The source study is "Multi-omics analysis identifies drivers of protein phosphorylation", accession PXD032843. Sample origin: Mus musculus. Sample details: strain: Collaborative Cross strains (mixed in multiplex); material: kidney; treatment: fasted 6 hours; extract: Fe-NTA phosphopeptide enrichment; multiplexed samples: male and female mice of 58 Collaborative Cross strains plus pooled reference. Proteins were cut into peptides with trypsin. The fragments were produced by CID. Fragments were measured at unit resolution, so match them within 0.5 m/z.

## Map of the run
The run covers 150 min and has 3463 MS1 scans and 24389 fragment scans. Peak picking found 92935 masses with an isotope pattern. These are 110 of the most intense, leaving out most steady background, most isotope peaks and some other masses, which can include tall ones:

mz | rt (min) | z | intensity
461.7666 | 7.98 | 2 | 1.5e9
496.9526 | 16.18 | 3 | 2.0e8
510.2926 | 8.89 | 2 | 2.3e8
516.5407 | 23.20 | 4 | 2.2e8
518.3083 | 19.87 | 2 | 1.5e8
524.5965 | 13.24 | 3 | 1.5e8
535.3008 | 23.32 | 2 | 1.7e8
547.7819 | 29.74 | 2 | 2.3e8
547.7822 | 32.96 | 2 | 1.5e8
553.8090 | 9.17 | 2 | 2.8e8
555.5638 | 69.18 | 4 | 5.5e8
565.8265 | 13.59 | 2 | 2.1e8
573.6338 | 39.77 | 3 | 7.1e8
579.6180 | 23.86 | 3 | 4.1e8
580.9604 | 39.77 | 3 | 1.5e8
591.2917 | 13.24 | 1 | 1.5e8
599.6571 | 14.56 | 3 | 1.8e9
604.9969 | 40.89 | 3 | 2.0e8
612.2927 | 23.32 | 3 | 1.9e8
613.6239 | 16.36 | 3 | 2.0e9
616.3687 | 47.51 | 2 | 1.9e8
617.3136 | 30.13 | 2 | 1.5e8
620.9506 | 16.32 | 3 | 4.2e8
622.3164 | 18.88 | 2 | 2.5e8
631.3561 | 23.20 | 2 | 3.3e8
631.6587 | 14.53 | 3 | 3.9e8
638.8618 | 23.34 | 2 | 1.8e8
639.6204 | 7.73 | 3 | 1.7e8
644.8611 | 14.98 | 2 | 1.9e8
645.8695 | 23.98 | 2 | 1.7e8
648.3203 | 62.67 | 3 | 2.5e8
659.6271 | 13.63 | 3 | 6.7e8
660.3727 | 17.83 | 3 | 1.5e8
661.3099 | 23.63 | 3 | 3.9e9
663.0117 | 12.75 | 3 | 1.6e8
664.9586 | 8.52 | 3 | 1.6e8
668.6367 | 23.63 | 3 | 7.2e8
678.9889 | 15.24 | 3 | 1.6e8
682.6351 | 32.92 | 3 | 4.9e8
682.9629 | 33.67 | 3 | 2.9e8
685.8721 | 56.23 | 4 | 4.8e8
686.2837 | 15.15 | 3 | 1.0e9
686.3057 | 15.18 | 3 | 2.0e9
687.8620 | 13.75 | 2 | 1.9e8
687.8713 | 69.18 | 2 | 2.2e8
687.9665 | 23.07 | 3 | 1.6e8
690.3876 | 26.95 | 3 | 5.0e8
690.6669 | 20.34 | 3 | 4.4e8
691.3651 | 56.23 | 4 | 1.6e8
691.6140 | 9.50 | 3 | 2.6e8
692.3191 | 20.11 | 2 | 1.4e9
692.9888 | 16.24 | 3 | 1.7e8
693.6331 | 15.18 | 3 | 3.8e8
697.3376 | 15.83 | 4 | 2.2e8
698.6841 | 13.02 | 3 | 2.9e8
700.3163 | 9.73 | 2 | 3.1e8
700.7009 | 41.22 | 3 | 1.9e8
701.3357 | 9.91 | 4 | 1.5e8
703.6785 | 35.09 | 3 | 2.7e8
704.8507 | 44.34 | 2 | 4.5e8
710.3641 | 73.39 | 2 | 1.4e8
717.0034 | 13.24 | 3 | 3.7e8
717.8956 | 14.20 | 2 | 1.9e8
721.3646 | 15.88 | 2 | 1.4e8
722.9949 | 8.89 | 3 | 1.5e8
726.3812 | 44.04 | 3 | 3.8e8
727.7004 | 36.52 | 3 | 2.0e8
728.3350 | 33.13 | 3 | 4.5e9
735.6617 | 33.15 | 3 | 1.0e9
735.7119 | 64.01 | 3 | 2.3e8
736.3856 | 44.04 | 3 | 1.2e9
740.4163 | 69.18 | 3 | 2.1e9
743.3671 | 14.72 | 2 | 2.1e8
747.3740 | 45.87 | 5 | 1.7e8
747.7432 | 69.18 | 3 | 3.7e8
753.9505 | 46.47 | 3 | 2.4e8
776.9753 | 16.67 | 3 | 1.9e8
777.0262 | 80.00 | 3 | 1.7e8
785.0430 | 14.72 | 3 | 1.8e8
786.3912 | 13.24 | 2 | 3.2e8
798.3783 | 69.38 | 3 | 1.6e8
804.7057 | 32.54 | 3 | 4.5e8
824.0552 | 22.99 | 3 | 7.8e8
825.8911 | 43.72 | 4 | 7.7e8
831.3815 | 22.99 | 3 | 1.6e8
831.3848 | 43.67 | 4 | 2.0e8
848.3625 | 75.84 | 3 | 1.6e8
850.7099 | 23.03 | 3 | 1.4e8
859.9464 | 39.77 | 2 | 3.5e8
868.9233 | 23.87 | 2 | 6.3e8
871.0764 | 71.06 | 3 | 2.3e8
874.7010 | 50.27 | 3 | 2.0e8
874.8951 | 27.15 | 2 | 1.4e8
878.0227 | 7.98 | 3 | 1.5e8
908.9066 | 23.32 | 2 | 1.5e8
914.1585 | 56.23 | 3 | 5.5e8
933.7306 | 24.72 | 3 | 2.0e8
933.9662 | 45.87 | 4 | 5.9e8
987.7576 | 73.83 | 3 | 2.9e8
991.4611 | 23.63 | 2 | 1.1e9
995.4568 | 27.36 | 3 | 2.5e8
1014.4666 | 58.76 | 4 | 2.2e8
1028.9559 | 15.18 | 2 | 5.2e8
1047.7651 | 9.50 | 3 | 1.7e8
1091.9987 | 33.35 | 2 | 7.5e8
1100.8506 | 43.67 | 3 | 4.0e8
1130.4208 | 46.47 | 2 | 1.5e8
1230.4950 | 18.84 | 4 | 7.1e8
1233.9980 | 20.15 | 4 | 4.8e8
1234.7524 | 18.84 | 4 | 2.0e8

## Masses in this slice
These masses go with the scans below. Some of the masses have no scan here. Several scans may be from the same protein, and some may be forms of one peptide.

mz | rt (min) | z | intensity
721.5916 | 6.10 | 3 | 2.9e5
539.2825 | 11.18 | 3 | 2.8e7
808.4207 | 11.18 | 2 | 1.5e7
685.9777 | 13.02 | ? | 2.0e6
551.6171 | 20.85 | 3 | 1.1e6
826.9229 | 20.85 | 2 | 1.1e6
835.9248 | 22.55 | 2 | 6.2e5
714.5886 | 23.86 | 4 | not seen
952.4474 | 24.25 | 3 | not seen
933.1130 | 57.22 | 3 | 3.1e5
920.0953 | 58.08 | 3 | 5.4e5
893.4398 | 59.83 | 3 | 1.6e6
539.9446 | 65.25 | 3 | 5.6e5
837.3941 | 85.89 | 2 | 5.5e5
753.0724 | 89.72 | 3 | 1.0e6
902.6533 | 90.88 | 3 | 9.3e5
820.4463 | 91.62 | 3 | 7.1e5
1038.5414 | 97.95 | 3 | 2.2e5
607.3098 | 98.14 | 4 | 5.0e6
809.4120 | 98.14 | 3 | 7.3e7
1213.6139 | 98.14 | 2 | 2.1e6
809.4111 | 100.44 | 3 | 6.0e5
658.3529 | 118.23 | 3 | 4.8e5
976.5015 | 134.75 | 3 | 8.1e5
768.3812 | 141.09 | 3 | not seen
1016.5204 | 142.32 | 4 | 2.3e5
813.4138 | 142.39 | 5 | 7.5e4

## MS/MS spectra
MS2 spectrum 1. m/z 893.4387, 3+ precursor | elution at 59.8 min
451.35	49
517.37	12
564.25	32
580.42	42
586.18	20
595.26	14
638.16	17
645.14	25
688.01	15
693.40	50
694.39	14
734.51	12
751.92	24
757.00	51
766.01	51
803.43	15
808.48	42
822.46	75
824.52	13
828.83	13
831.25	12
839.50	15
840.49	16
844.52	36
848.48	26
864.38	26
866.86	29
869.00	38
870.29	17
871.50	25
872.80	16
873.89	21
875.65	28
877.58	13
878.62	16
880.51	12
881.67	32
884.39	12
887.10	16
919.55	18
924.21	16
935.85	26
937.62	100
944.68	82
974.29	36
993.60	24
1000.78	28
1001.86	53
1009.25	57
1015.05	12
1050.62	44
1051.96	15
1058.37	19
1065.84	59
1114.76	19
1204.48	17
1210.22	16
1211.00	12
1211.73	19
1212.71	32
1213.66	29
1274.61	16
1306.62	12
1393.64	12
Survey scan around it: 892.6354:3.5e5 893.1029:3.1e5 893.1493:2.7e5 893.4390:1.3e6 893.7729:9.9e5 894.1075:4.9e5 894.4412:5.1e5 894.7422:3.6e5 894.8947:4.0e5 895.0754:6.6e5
Sequence: [+304.2071]-GSDAVS[+79.9663]ETSSVSHIEDLEK[+304.2071], probability 0.30 or [+304.2071]-GSDAVSETS[+79.9663]SVSHIEDLEK[+304.2071], probability 0.25 or [+304.2071]-GSDAVSETSS[+79.9663]VSHIEDLEK[+304.2071], probability 0.20 or [+304.2071]-GSDAVSET[+79.9663]SSVSHIEDLEK[+304.2071], probability 0.20
Fragment annotation (top candidate): [(451.35, "y1"), (580.42, "y2"), (693.40, "y3"), (808.48, "y4"), (937.62, "y5"), (1050.62, "y6"), (1274.61, "y8"), (1058.37, "y16++"), (564.25, "b3"), (734.51, "b5"), (871.50, "b14++"), (935.85, "b15++"), (993.60, "b16++"), (1114.76, "b18++"), (919.55, "y5-H2O"), (880.51, "y13-H2O++"), (924.21, "y14-H3PO4++"), (1009.25, "y16-H3PO4++"), (803.43, "b6-H3PO4"), (1306.62, "b11-H3PO4"), (766.01, "b13-H3PO4++"), (822.46, "b14-H3PO4++"), (887.10, "b15-H3PO4++"), (944.68, "b16-H3PO4++"), (1065.84, "b18-H3PO4++"), (694.39, "y3 iso1")]

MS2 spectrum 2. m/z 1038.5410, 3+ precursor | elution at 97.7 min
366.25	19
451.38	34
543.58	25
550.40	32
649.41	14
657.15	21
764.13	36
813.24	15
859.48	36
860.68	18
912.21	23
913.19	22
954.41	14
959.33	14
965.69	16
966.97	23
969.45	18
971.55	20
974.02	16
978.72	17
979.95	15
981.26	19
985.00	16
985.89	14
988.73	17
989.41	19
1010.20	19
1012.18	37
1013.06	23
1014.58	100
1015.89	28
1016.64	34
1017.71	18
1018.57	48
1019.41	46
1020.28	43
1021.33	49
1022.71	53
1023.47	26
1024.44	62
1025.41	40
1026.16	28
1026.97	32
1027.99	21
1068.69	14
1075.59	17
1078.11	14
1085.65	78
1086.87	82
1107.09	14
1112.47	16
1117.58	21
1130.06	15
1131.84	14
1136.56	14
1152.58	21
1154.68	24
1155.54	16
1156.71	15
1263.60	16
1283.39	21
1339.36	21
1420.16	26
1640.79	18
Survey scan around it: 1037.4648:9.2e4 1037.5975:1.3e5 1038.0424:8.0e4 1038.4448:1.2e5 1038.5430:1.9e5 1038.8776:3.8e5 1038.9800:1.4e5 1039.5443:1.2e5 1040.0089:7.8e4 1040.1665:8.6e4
Sequence: [+304.2071]-GGS[+79.9663]VQVLEDQELTC[+57.0215]QPEPLVVK[+304.2071], probability 0.90
Fragment annotation: [(451.38, "y1"), (550.40, "y2"), (649.41, "y3"), (859.48, "y5"), (988.73, "y6"), (1085.65, "y7"), (543.58, "y7++"), (813.24, "b5"), (1154.68, "b8"), (764.13, "b11++"), (1068.69, "y7-NH3"), (1339.36, "y20-H2O++"), (1136.56, "b8-H2O"), (1014.58, "b16-H3PO4++"), (1283.39, "b21-H3PO4++"), (971.55, "y6-NH3 or y14-H2O++"), (1155.54, "b8 iso1")]

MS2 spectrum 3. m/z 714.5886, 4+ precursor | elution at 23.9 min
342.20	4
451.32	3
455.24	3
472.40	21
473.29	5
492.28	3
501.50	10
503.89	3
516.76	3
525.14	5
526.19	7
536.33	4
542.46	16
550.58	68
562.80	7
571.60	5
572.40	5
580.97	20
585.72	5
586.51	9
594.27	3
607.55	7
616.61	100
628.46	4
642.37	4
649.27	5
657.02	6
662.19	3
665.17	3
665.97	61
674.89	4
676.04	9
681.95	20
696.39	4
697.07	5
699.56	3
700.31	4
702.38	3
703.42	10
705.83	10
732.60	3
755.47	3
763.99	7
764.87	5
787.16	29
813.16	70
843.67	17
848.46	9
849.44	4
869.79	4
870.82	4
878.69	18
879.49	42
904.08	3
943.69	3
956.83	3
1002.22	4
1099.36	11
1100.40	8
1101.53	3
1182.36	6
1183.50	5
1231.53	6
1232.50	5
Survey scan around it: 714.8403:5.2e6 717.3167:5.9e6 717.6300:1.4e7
Sequence: [+304.2071]-HSLSSESQAPEDIAPPGSS[+79.9663]PHANR, probability 0.85 or [+304.2071]-HSLSSESQAPEDIAPPGS[+79.9663]SPHANR, probability 0.15
Fragment annotation (top candidate): [(594.27, "y5"), (1099.36, "y10"), (550.58, "y10++"), (813.16, "y15++"), (542.46, "y15+++"), (580.97, "b8++"), (1231.53, "b9"), (616.61, "b9++"), (787.16, "b12++"), (843.67, "b13++"), (878.69, "b14++"), (342.20, "y3-H2O"), (763.99, "y15-H3PO4++"), (848.46, "y7 or y16++"), (1100.40, "y10 iso1"), (1232.50, "b9 iso1")]

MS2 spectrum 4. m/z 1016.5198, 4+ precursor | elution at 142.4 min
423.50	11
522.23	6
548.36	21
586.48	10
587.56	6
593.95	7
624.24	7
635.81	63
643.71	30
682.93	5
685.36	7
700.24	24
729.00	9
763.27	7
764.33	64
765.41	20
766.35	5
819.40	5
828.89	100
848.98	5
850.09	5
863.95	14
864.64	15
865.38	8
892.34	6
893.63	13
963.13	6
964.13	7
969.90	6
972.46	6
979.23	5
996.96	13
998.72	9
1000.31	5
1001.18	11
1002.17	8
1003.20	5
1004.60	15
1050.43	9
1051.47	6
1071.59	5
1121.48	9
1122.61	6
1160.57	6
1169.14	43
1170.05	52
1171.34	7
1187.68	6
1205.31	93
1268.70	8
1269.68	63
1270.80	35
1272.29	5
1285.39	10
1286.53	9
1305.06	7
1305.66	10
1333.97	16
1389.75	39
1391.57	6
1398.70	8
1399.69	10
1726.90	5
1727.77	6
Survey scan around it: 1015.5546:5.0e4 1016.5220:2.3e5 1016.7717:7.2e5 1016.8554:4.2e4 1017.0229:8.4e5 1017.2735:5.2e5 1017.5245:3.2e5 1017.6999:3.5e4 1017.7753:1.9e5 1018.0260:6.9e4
Sequence: [+304.2071]-SGWEPPLDVLQEAPWEVEGLASVPSDQLT[+79.9663]PK[+304.2071], probability 0.85 or [+304.2071]-SGWEPPLDVLQEAPWEVEGLASVPS[+79.9663]DQLTPK[+304.2071], probability 0.10
Fragment annotation (top candidate): [(548.36, "y2"), (1269.68, "y8"), (848.98, "y13++"), (963.13, "y15++"), (1169.14, "y18++"), (1389.75, "y22++"), (764.33, "b4"), (1398.70, "b10"), (1726.90, "b13"), (863.95, "b13++"), (586.48, "y8-H3PO4++"), (864.64, "y14-H3PO4++"), (635.81, "y8++ or y9-H3PO4++"), (996.96, "b15-H2O++ or b15-NH3++"), (765.41, "b4 iso1"), (1270.80, "y8 iso1")]

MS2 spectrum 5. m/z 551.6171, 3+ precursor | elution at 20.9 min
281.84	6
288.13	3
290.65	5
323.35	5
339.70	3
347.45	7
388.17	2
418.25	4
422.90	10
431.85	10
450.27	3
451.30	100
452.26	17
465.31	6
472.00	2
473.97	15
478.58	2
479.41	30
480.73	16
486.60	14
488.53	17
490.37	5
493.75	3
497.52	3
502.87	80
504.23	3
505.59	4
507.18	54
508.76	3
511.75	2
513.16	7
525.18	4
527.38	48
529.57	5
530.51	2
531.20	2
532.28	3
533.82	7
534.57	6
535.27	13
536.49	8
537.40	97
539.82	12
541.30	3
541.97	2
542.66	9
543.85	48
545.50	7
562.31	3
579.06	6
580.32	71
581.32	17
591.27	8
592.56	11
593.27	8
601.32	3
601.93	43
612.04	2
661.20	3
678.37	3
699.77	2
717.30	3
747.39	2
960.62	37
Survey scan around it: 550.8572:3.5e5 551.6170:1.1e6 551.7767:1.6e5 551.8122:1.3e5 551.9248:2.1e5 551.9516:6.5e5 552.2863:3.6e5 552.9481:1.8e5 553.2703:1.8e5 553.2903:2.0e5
Sequence: [+304.2071]-ANTSS[+79.9663]DLEK[+304.2071], probability 0.85 or [+304.2071]-ANTS[+79.9663]SDLEK[+304.2071], probability 0.10
Fragment annotation (top candidate): [(451.30, "y1"), (580.32, "y2"), (490.37, "b2"), (591.27, "b3"), (678.37, "b4"), (960.62, "b6"), (480.73, "b6++"), (537.40, "b7++"), (601.93, "b8++"), (562.31, "y2-H2O"), (747.39, "b5-H3PO4"), (431.85, "b6-H3PO4++"), (488.53, "y5++ or b7-H3PO4++"), (452.26, "y1 iso1"), (581.32, "y2 iso1")]

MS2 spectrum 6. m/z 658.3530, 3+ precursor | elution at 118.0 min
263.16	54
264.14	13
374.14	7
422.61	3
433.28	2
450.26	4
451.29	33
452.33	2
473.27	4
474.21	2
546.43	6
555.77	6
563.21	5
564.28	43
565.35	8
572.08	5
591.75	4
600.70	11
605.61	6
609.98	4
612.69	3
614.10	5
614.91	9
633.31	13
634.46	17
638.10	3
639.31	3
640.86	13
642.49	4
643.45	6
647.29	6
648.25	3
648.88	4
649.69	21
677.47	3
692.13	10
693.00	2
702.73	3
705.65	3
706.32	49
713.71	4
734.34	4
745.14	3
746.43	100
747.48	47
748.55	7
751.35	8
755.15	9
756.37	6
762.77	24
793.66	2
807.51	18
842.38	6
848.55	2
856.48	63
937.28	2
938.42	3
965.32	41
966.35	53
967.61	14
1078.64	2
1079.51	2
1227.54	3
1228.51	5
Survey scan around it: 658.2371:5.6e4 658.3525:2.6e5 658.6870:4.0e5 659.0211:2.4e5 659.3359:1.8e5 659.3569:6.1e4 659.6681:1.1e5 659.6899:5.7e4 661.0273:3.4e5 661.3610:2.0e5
Sequence: [+304.2071]-QSILPPPQS[+79.9663]PAPIPF, probability 0.25 or none of these, probability 0.75
Fragment annotation: [(263.16, "y2"), (473.27, "y4"), (1227.54, "y11"), (433.28, "b1"), (633.31, "b3"), (746.43, "b4"), (751.35, "b11++"), (706.32, "b10-H2O++"), (747.48, "b4 iso1")]

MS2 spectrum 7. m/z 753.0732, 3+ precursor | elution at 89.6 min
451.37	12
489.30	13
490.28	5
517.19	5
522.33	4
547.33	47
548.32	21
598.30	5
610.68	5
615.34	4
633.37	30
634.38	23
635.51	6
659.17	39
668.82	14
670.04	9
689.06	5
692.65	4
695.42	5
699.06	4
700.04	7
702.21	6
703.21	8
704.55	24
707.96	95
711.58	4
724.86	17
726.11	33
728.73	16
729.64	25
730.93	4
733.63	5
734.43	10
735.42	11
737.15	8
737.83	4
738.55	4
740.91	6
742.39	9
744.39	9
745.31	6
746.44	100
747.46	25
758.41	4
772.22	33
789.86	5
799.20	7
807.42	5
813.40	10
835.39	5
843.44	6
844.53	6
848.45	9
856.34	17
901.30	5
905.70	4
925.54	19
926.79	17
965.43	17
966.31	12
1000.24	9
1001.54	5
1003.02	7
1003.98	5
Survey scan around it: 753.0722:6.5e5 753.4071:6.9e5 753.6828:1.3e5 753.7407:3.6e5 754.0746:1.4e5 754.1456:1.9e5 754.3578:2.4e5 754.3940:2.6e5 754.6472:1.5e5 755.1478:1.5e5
Sequence: [+304.2071]-QSILPPPQS[+79.9663]PAPIPFQR, probability 0.90
Fragment annotation: [(547.33, "y4"), (925.54, "y8"), (707.96, "y12++"), (813.40, "y14++"), (633.37, "b3"), (746.44, "b4"), (843.44, "b5"), (856.34, "b13++"), (615.34, "b3-H2O"), (659.17, "y11++ or y12-H3PO4++"), (548.32, "y4 iso1"), (747.46, "b4 iso1")]

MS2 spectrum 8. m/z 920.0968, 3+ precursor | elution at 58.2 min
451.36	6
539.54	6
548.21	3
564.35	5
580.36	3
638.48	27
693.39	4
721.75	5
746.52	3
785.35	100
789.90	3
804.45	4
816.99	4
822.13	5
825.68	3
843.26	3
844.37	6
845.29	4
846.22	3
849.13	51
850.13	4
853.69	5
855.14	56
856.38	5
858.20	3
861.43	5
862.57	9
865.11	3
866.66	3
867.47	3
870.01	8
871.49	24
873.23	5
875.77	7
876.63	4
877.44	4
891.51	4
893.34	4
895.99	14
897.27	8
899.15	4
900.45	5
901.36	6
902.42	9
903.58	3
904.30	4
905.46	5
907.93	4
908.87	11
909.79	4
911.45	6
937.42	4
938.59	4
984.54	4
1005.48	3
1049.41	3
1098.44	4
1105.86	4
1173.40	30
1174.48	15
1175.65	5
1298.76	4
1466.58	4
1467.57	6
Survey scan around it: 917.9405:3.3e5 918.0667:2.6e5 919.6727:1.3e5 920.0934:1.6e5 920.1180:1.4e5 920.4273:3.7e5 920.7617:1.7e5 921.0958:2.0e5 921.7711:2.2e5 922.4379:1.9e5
Sequence: [+304.2071]-GSDAVS[+79.9663]ETSSVS[+79.9663]HIEDLEK[+304.2071], probability 0.25 or [+304.2071]-GSDAVS[+79.9663]ETSS[+79.9663]VSHIEDLEK[+304.2071], probability 0.15 or [+304.2071]-GSDAVSETS[+79.9663]SVS[+79.9663]HIEDLEK[+304.2071], probability 0.10 or [+304.2071]-GSDAVS[+79.9663]ETS[+79.9663]SVSHIEDLEK[+304.2071], probability 0.10 or none of these, probability 0.40
Fragment annotation (top candidate): [(451.36, "y1"), (580.36, "y2"), (693.39, "y3"), (937.42, "y5"), (865.11, "y12++"), (564.35, "b3"), (901.36, "b6"), (855.14, "b13++"), (911.45, "b14++"), (862.57, "b14-H3PO4++"), (902.42, "b14-H2O++"), (984.54, "b16-H3PO4++"), (1105.86, "b18-H3PO4++")]

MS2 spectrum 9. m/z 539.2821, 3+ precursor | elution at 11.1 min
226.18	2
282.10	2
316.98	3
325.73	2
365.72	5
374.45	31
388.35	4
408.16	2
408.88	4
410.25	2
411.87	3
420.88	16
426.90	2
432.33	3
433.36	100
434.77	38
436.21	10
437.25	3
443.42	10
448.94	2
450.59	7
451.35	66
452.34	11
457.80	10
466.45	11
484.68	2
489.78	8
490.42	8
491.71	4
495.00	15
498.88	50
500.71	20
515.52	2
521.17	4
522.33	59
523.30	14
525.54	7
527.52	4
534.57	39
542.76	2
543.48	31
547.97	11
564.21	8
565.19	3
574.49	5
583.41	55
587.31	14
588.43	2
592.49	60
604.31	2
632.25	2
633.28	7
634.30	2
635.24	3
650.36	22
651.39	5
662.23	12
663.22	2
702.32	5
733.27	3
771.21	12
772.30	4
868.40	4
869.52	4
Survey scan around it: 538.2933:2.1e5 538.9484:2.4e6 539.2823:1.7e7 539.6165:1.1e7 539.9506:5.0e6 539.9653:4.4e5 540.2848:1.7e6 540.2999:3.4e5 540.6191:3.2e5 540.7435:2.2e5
Sequence: [+304.2071]-QPGDS[+79.9663]PQAK[+304.2071], probability 0.99
Fragment annotation: [(451.35, "y1"), (226.18, "y1++"), (522.33, "y2"), (650.36, "y3"), (325.73, "y3++"), (374.45, "y4++"), (457.80, "y5++"), (592.49, "y8++"), (587.31, "b3"), (702.32, "b4"), (547.97, "b7++"), (583.41, "b8++"), (408.88, "y5-H3PO4++"), (466.45, "y6-H3PO4++"), (495.00, "y7-H3PO4++"), (868.40, "b6-H3PO4"), (434.77, "b6-H3PO4++"), (498.88, "b7-H3PO4++"), (433.36, "b1 or y1-H2O"), (543.48, "y8-H3PO4++ or y7++"), (452.34, "y1 iso1"), (523.30, "y2 iso1"), (588.43, "b3 iso1"), (651.39, "y3 iso1")]

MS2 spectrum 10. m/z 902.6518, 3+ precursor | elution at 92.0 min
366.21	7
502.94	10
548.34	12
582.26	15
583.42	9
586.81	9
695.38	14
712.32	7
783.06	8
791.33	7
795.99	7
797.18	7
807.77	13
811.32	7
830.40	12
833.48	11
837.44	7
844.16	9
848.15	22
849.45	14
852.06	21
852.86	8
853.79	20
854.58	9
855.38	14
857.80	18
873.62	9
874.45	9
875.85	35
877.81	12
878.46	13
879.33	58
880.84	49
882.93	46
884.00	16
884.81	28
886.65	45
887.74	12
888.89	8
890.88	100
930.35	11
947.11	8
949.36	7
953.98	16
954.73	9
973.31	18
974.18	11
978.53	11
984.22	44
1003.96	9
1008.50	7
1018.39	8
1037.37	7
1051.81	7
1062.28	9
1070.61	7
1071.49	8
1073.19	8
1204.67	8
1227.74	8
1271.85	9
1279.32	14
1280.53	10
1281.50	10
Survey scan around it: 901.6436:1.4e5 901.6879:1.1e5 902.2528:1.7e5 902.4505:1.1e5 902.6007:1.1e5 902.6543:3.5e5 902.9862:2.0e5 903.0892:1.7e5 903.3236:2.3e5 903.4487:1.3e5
Sequence: no peptide assigned

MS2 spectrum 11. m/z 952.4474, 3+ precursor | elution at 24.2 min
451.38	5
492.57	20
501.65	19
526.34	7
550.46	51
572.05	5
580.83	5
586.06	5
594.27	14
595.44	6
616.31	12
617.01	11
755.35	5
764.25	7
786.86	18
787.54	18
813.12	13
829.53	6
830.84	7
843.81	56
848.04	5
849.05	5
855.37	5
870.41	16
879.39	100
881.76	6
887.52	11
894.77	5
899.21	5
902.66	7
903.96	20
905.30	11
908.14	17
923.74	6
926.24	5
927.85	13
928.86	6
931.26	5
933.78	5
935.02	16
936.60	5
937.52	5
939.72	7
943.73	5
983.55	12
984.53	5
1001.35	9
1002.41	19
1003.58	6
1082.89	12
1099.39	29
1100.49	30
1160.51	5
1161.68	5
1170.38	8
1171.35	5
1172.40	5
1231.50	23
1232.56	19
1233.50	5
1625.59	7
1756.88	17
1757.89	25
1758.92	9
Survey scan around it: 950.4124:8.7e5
Same neutral mass as scan 3, in a different charge state and at about the same time. Recurring here: that scan's b9, b9++, b12++, b13++, y5, y10, y10++ and y15++.
Sequence: [+304.2071]-HSLSSESQAPEDIAPPGSS[+79.9663]PHANR, probability 0.80 or [+304.2071]-HSLSSESQAPEDIAPPGS[+79.9663]SPHANR, probability 0.05
Fragment annotation (top candidate): [(594.27, "y5"), (905.30, "y8"), (1002.41, "y9"), (501.65, "y9++"), (1099.39, "y10"), (550.46, "y10++"), (1170.38, "y11"), (764.25, "y14++"), (813.12, "y15++"), (1160.51, "b8"), (580.83, "b8++"), (1231.50, "b9"), (616.31, "b9++"), (786.86, "b12++"), (843.81, "b13++"), (1756.88, "b14"), (879.39, "b14++"), (927.85, "b15++"), (1001.35, "y10-H3PO4"), (755.35, "y14-H2O++"), (1082.89, "b19-H3PO4++"), (870.41, "b14-NH3++ or b14-H2O++"), (595.44, "y5 iso1"), (1003.58, "y9 iso1"), (1171.35, "y11 iso1"), (1232.56, "b9 iso1")]

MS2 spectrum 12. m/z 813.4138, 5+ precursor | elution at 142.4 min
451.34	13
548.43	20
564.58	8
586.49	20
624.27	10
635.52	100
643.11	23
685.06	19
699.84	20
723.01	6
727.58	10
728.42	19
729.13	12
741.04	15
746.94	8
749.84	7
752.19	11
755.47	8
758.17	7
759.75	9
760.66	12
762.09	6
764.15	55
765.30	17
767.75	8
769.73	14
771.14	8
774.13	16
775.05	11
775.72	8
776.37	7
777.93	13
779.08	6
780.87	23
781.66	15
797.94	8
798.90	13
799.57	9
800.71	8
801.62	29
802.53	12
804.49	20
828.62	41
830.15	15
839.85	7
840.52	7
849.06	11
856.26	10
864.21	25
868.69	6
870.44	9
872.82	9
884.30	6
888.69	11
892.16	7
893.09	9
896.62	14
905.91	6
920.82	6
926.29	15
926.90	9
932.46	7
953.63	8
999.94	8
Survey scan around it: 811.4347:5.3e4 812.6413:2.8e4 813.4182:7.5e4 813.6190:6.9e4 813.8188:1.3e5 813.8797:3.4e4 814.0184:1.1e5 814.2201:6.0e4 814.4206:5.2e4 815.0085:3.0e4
Sequence: [+304.2071]-SGWEPPLDVLQEAPWEVEGLASVPSDQLT[+79.9663]PK[+304.2071], probability 0.80 or none of these, probability 0.20
Fragment annotation: [(451.34, "y1"), (548.43, "y2"), (828.62, "b12++"), (635.52, "b3 or y8++")]

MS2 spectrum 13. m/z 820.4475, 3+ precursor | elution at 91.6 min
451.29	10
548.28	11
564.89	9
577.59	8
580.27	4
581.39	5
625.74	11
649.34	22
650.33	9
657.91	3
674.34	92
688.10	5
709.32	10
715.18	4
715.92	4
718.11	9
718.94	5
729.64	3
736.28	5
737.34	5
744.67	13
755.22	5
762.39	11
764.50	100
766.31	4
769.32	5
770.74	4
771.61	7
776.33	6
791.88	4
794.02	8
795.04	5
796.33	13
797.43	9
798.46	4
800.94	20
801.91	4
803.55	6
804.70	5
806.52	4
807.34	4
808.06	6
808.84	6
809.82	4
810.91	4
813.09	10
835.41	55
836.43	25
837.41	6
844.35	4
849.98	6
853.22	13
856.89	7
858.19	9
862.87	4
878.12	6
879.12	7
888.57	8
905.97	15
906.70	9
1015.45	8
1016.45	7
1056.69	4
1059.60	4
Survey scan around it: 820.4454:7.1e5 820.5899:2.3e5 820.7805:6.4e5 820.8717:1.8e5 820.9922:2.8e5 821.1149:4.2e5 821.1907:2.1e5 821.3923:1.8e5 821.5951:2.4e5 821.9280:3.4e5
Sequence: [+304.2071]-NDMAVPT[+79.9663]PPPPPVLPTK[+304.2071], probability 0.99
Fragment annotation: [(451.29, "y1"), (649.34, "y3"), (762.39, "y4"), (625.74, "y9++"), (674.34, "y10++"), (764.50, "y11++"), (813.09, "y12++"), (736.28, "b4"), (835.41, "b5"), (1015.45, "b7-H3PO4"), (905.97, "b14++ or b15-H3PO4++"), (650.33, "y3 iso1"), (836.43, "b5 iso1")]

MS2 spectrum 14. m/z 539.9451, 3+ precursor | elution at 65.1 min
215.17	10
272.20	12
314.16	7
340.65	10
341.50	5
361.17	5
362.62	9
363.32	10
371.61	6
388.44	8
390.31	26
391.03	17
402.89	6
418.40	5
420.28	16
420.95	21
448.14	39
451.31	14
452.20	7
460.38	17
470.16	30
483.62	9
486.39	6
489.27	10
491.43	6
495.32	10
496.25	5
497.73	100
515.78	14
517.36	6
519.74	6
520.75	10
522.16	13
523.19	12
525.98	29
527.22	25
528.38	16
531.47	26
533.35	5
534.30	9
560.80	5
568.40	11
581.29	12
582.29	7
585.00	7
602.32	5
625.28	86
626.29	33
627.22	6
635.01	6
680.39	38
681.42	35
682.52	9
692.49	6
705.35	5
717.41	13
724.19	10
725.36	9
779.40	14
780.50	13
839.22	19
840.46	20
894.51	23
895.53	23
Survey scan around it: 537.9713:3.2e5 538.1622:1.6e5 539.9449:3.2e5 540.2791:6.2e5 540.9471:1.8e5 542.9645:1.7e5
Sequence: [+304.2071]-IYVVDVGS[+79.9663]EPR, probability 0.99
Fragment annotation: [(272.20, "y2"), (625.28, "y5"), (724.19, "y6"), (362.62, "y6++"), (839.22, "y7"), (420.28, "y7++"), (418.40, "b1"), (581.29, "b2"), (680.39, "b3"), (779.40, "b4"), (894.51, "b5"), (448.14, "b5++"), (497.73, "b6++"), (525.98, "b7++"), (840.46, "y8-H3PO4"), (420.95, "y8-H3PO4++"), (390.31, "a1 or b4++"), (534.30, "parent-H2O+++"), (626.29, "y5 iso1")]

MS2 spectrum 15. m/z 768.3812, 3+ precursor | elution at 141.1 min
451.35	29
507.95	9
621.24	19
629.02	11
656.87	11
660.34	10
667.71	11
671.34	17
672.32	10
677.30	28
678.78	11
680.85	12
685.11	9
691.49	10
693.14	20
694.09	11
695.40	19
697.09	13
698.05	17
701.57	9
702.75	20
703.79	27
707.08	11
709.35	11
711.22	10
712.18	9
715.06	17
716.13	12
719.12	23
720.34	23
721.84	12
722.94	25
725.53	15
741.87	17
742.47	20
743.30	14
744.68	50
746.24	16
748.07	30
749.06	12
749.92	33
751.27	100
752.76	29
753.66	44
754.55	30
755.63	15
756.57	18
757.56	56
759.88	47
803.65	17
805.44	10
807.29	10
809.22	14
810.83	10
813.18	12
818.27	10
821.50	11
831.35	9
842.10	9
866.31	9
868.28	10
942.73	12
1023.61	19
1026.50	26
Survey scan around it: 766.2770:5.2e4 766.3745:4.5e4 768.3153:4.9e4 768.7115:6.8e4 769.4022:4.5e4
Sequence: unidentified

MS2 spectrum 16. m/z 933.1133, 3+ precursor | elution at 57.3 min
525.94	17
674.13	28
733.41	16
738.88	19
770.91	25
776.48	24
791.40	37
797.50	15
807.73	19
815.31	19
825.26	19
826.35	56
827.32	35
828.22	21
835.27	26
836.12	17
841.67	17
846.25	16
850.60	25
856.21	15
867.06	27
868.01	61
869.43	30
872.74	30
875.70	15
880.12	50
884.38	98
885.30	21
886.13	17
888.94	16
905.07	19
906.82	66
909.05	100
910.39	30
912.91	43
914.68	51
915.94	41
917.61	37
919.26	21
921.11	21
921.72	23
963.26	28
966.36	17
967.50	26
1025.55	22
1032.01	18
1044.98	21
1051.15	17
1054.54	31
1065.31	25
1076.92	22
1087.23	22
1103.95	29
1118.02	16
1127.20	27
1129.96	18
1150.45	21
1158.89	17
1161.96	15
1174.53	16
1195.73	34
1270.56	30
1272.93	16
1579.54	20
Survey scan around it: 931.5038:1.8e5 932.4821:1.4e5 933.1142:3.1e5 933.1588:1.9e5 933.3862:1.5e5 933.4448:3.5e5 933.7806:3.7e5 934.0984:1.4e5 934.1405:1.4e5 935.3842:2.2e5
Sequence: [+304.2071]-EDALDDSVSSSSVHAS[+79.9663]PLASSPVR, probability 0.50 or [+304.2071]-EDALDDSVSSSSVHASPLASS[+79.9663]PVR, probability 0.20 or [+304.2071]-EDALDDSVSSSSVHASPLAS[+79.9663]SPVR, probability 0.05 or none of these, probability 0.25
Fragment annotation (top candidate): [(826.35, "y8"), (733.41, "b4"), (1127.20, "b19++"), (1118.02, "b19-H2O++"), (825.26, "y16++ or y17-H3PO4++"), (827.32, "y8 iso1")]

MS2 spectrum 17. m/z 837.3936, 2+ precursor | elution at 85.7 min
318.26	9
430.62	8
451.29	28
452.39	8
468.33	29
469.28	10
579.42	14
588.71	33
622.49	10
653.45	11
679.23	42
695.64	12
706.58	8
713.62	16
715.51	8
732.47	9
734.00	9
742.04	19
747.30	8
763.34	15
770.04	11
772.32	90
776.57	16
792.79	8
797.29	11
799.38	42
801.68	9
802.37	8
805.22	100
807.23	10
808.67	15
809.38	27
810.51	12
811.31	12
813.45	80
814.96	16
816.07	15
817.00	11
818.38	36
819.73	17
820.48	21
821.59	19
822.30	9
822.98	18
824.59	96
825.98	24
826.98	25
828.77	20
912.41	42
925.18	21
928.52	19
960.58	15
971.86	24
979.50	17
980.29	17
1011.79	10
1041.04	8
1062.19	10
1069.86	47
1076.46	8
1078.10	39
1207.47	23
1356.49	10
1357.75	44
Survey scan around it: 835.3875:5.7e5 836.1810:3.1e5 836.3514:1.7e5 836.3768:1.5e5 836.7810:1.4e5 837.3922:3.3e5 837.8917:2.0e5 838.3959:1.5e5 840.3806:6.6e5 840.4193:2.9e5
Sequence: [+304.2071]-YPGGDC[+57.0215]SSDIWI, probability 0.30 or none of these, probability 0.70
Fragment annotation: [(318.26, "y2"), (468.33, "b1"), (622.49, "b3"), (679.23, "b4"), (1356.49, "b10"), (469.28, "b1 iso1")]

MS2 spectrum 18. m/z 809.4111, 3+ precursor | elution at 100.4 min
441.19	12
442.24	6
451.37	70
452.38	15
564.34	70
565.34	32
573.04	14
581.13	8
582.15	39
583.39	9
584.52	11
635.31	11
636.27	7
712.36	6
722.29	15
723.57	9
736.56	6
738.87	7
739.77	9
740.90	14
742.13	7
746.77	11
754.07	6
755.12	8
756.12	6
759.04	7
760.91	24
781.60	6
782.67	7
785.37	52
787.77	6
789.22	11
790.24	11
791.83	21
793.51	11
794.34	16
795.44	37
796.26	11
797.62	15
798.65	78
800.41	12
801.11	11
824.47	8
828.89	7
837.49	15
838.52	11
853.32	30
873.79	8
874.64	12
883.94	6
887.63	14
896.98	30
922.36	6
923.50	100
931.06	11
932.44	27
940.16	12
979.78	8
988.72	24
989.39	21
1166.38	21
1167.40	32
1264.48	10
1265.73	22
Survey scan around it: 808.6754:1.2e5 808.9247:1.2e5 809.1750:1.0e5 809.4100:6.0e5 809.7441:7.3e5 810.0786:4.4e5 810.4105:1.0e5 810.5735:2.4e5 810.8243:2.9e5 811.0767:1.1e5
Sequence: [+304.2071]-VGYEAC[+57.0215]S[+79.9663]LPDLDSALK[+304.2071], probability 0.90 or [+304.2071]-VGY[+79.9663]EAC[+57.0215]SLPDLDSALK[+304.2071], probability 0.05
Fragment annotation (top candidate): [(451.37, "y1"), (564.34, "y2"), (635.31, "y3"), (582.15, "y8++"), (824.47, "b5"), (1264.48, "b8"), (738.87, "b10++"), (795.44, "b11++"), (853.32, "b12++"), (988.72, "b15++"), (722.29, "y4 or y10++"), (837.49, "y5 or y12++"), (452.38, "y1 iso1"), (565.34, "y2 iso1")]

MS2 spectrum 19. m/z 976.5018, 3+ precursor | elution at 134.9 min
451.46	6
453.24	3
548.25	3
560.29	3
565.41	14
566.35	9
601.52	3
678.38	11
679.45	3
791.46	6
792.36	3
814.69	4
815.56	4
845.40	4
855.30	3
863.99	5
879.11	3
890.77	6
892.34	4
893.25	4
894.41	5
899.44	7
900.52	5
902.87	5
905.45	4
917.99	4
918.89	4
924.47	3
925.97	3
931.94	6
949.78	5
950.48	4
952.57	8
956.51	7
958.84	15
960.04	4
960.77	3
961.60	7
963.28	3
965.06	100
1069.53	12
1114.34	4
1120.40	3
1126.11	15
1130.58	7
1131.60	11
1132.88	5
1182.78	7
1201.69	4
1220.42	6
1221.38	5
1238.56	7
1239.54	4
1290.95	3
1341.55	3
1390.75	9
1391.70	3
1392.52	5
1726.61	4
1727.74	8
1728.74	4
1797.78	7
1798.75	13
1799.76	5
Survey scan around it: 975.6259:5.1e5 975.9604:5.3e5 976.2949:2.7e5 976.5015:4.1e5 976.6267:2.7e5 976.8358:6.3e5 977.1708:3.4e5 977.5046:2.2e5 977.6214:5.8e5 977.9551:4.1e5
Sequence: [+304.2071]-TWT[+79.9663]FC[+57.0215]GTPEYVAPEIILNK[+304.2071], probability 0.50 or [+304.2071]-TWTFC[+57.0215]GT[+79.9663]PEYVAPEIILNK[+304.2071], probability 0.30 or [+304.2071]-T[+79.9663]WTFC[+57.0215]GTPEYVAPEIILNK[+304.2071], probability 0.15
Fragment annotation (top candidate): [(451.46, "y1"), (565.41, "y2"), (678.38, "y3"), (791.46, "y4"), (1130.58, "y7"), (1201.69, "y8"), (601.52, "y8++"), (845.40, "y12++"), (924.47, "y14++"), (1238.56, "b7"), (1726.61, "b11"), (863.99, "b11++"), (1797.78, "b12"), (1220.42, "b7-H2O"), (679.45, "y3 iso1"), (792.36, "y4 iso1"), (1221.38, "b7-H2O iso1"), (1239.54, "b7 iso1")]

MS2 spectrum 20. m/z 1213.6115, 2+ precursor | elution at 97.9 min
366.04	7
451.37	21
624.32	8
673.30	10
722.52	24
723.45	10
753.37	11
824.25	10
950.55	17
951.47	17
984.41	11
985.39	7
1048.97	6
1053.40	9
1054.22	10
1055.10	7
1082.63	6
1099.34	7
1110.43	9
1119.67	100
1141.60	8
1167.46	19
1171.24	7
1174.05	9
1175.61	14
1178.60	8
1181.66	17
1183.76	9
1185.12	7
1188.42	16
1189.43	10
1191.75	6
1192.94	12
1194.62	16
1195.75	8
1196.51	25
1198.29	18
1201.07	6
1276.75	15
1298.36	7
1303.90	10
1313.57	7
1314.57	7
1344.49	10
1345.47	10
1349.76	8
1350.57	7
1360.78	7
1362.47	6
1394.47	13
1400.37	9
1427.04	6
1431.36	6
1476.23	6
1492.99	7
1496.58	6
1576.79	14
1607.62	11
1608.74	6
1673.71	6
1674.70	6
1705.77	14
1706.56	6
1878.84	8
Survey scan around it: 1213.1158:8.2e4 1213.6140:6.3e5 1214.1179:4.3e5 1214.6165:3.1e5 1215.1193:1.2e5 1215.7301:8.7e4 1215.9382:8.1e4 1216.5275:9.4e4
Sequence: [+304.2071]-VGYEAC[+57.0215]S[+79.9663]LPDLDSALK[+304.2071], probability 0.99
Fragment annotation: [(451.37, "y1"), (722.52, "y4"), (950.55, "y6"), (1673.71, "y12"), (624.32, "b3"), (753.37, "b4"), (824.25, "b5"), (984.41, "b6"), (1053.40, "b7-H3PO4"), (723.45, "y4 iso1"), (985.39, "b6 iso1"), (1674.70, "y12 iso1")]

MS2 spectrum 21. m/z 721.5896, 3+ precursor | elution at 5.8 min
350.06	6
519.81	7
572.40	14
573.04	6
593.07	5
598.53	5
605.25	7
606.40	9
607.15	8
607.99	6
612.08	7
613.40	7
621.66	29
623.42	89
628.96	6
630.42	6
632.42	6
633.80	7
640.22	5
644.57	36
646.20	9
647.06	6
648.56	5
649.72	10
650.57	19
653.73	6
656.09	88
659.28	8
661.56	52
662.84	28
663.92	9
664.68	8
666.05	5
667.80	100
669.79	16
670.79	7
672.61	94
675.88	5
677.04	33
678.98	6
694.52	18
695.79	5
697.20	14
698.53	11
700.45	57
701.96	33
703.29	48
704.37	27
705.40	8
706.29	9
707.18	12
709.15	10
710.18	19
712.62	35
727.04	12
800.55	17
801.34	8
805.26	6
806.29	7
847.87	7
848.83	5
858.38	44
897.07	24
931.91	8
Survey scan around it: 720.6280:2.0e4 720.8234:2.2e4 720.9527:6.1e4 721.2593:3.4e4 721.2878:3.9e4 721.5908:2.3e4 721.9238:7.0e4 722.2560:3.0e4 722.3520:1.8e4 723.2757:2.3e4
Sequence: unknown

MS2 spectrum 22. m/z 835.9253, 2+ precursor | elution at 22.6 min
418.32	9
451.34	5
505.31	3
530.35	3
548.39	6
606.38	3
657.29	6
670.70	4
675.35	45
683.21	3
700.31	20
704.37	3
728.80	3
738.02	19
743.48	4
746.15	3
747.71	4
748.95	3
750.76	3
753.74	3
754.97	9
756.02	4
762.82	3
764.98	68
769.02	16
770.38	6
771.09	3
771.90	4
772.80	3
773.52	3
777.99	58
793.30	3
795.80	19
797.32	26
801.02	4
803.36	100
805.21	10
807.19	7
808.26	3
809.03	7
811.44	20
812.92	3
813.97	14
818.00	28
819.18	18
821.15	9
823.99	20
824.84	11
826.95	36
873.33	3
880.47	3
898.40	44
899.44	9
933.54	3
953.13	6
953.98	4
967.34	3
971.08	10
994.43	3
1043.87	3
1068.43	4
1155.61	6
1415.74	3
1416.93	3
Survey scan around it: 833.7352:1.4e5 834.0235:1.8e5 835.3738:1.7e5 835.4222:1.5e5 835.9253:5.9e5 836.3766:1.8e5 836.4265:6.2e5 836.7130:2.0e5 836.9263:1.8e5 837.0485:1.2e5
Sequence: [+304.2071]-LSTS[+79.9663]PTPGSAAAAR, probability 0.98
Fragment annotation: [(700.31, "y8"), (898.40, "y10"), (418.32, "b1"), (505.31, "b2"), (606.38, "b3"), (773.52, "b4"), (683.21, "y8-NH3"), (880.47, "y10-H2O"), (967.34, "y11-H3PO4"), (1155.61, "y13-H3PO4"), (675.35, "b4-H3PO4"), (873.33, "b6-H3PO4"), (826.95, "parent-H2O++"), (899.44, "y10 iso1")]

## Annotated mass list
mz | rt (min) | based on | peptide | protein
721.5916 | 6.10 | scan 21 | unassigned | -
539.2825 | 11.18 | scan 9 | [+304.2071]-QPGDS[+79.9663]PQAK[+304.2071] | Eps8l2
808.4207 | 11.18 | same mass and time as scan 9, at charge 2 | [+304.2071]-QPGDS[+79.9663]PQAK[+304.2071] | Eps8l2
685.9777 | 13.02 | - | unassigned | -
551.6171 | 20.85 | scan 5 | [+304.2071]-ANTSS[+79.9663]DLEK[+304.2071] (site uncertain) | Ranbp2
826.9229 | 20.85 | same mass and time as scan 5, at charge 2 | [+304.2071]-ANTSS[+79.9663]DLEK[+304.2071] (site uncertain) | Ranbp2
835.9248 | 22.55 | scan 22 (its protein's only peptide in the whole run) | [+304.2071]-LSTS[+79.9663]PTPGSAAAAR | Tlk1 (rests on one peptide)
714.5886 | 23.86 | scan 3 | [+304.2071]-HSLSSESQAPEDIAPPGSS[+79.9663]PHANR (site uncertain) | Eps8l2
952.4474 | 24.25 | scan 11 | [+304.2071]-HSLSSESQAPEDIAPPGSS[+79.9663]PHANR (site uncertain) | Eps8l2
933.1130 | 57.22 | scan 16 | [+304.2071]-EDALDDSVSSSSVHAS[+79.9663]PLASSPVR (uncertain) | Ranbp2, if the peptide is right
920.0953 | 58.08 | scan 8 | [+304.2071]-GSDAVS[+79.9663]ETSSVS[+79.9663]HIEDLEK[+304.2071] (only a guess) | Pdxdc1, if the peptide is right
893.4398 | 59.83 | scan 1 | [+304.2071]-GSDAVS[+79.9663]ETSSVSHIEDLEK[+304.2071] (site uncertain) | Pdxdc1
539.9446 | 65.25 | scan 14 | [+304.2071]-IYVVDVGS[+79.9663]EPR | Selenbp2 (or a close relative)
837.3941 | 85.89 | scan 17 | [+304.2071]-YPGGDC[+57.0215]SSDIWI (only a guess) | Selenbp2 (or a close relative), if the peptide is right
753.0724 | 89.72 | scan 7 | [+304.2071]-QSILPPPQS[+79.9663]PAPIPFQR | Eps8l2
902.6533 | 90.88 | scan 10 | unassigned | -
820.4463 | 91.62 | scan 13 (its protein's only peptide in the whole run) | [+304.2071]-NDMAVPT[+79.9663]PPPPPVLPTK[+304.2071] | Med15 (rests on one peptide)
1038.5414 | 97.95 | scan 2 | [+304.2071]-GGS[+79.9663]VQVLEDQELTC[+57.0215]QPEPLVVK[+304.2071] | Selenbp2 (or a close relative)
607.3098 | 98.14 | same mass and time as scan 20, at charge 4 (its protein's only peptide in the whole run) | [+304.2071]-VGYEAC[+57.0215]S[+79.9663]LPDLDSALK[+304.2071] | Slc51a (rests on one peptide)
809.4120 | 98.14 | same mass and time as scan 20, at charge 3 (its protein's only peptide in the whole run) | [+304.2071]-VGYEAC[+57.0215]S[+79.9663]LPDLDSALK[+304.2071] | Slc51a (rests on one peptide)
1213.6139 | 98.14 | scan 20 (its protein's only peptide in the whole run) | [+304.2071]-VGYEAC[+57.0215]S[+79.9663]LPDLDSALK[+304.2071] | Slc51a (rests on one peptide)
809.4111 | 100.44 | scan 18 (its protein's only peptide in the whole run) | [+304.2071]-VGYEAC[+57.0215]S[+79.9663]LPDLDSALK[+304.2071] (site uncertain) | Slc51a (rests on one peptide)
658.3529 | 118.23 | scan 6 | [+304.2071]-QSILPPPQS[+79.9663]PAPIPF (only a guess) | Eps8l2, if the peptide is right
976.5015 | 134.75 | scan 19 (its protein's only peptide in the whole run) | [+304.2071]-TWT[+79.9663]FC[+57.0215]GTPEYVAPEIILNK[+304.2071] (site uncertain) | Prkg1 (rests on one peptide)
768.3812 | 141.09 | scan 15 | unassigned | -
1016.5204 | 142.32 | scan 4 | [+304.2071]-SGWEPPLDVLQEAPWEVEGLASVPSDQLT[+79.9663]PK[+304.2071] (site uncertain) | Eps8l2
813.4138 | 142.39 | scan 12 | [+304.2071]-SGWEPPLDVLQEAPWEVEGLASVPSDQLT[+79.9663]PK[+304.2071] (uncertain) | Eps8l2, if the peptide is right

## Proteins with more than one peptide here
- Scans 2 and 14: 2 peptides of Selenium-binding protein 2 (Selenbp2, Q63836). These scans cover residues 104-114 and 358-379 of its 472 residues. Each could also come from a close relative. Scan 17 may belong here too.
- Scans 3, 4, 7, 9 and 11: 4 peptides of Epidermal growth factor receptor kinase substrate 8-like protein 2 (Eps8l2, Q99K30). These scans cover residues 196-221, 424-454 and 465-488 of its 729 residues. Scans 6 and 12 may belong here too.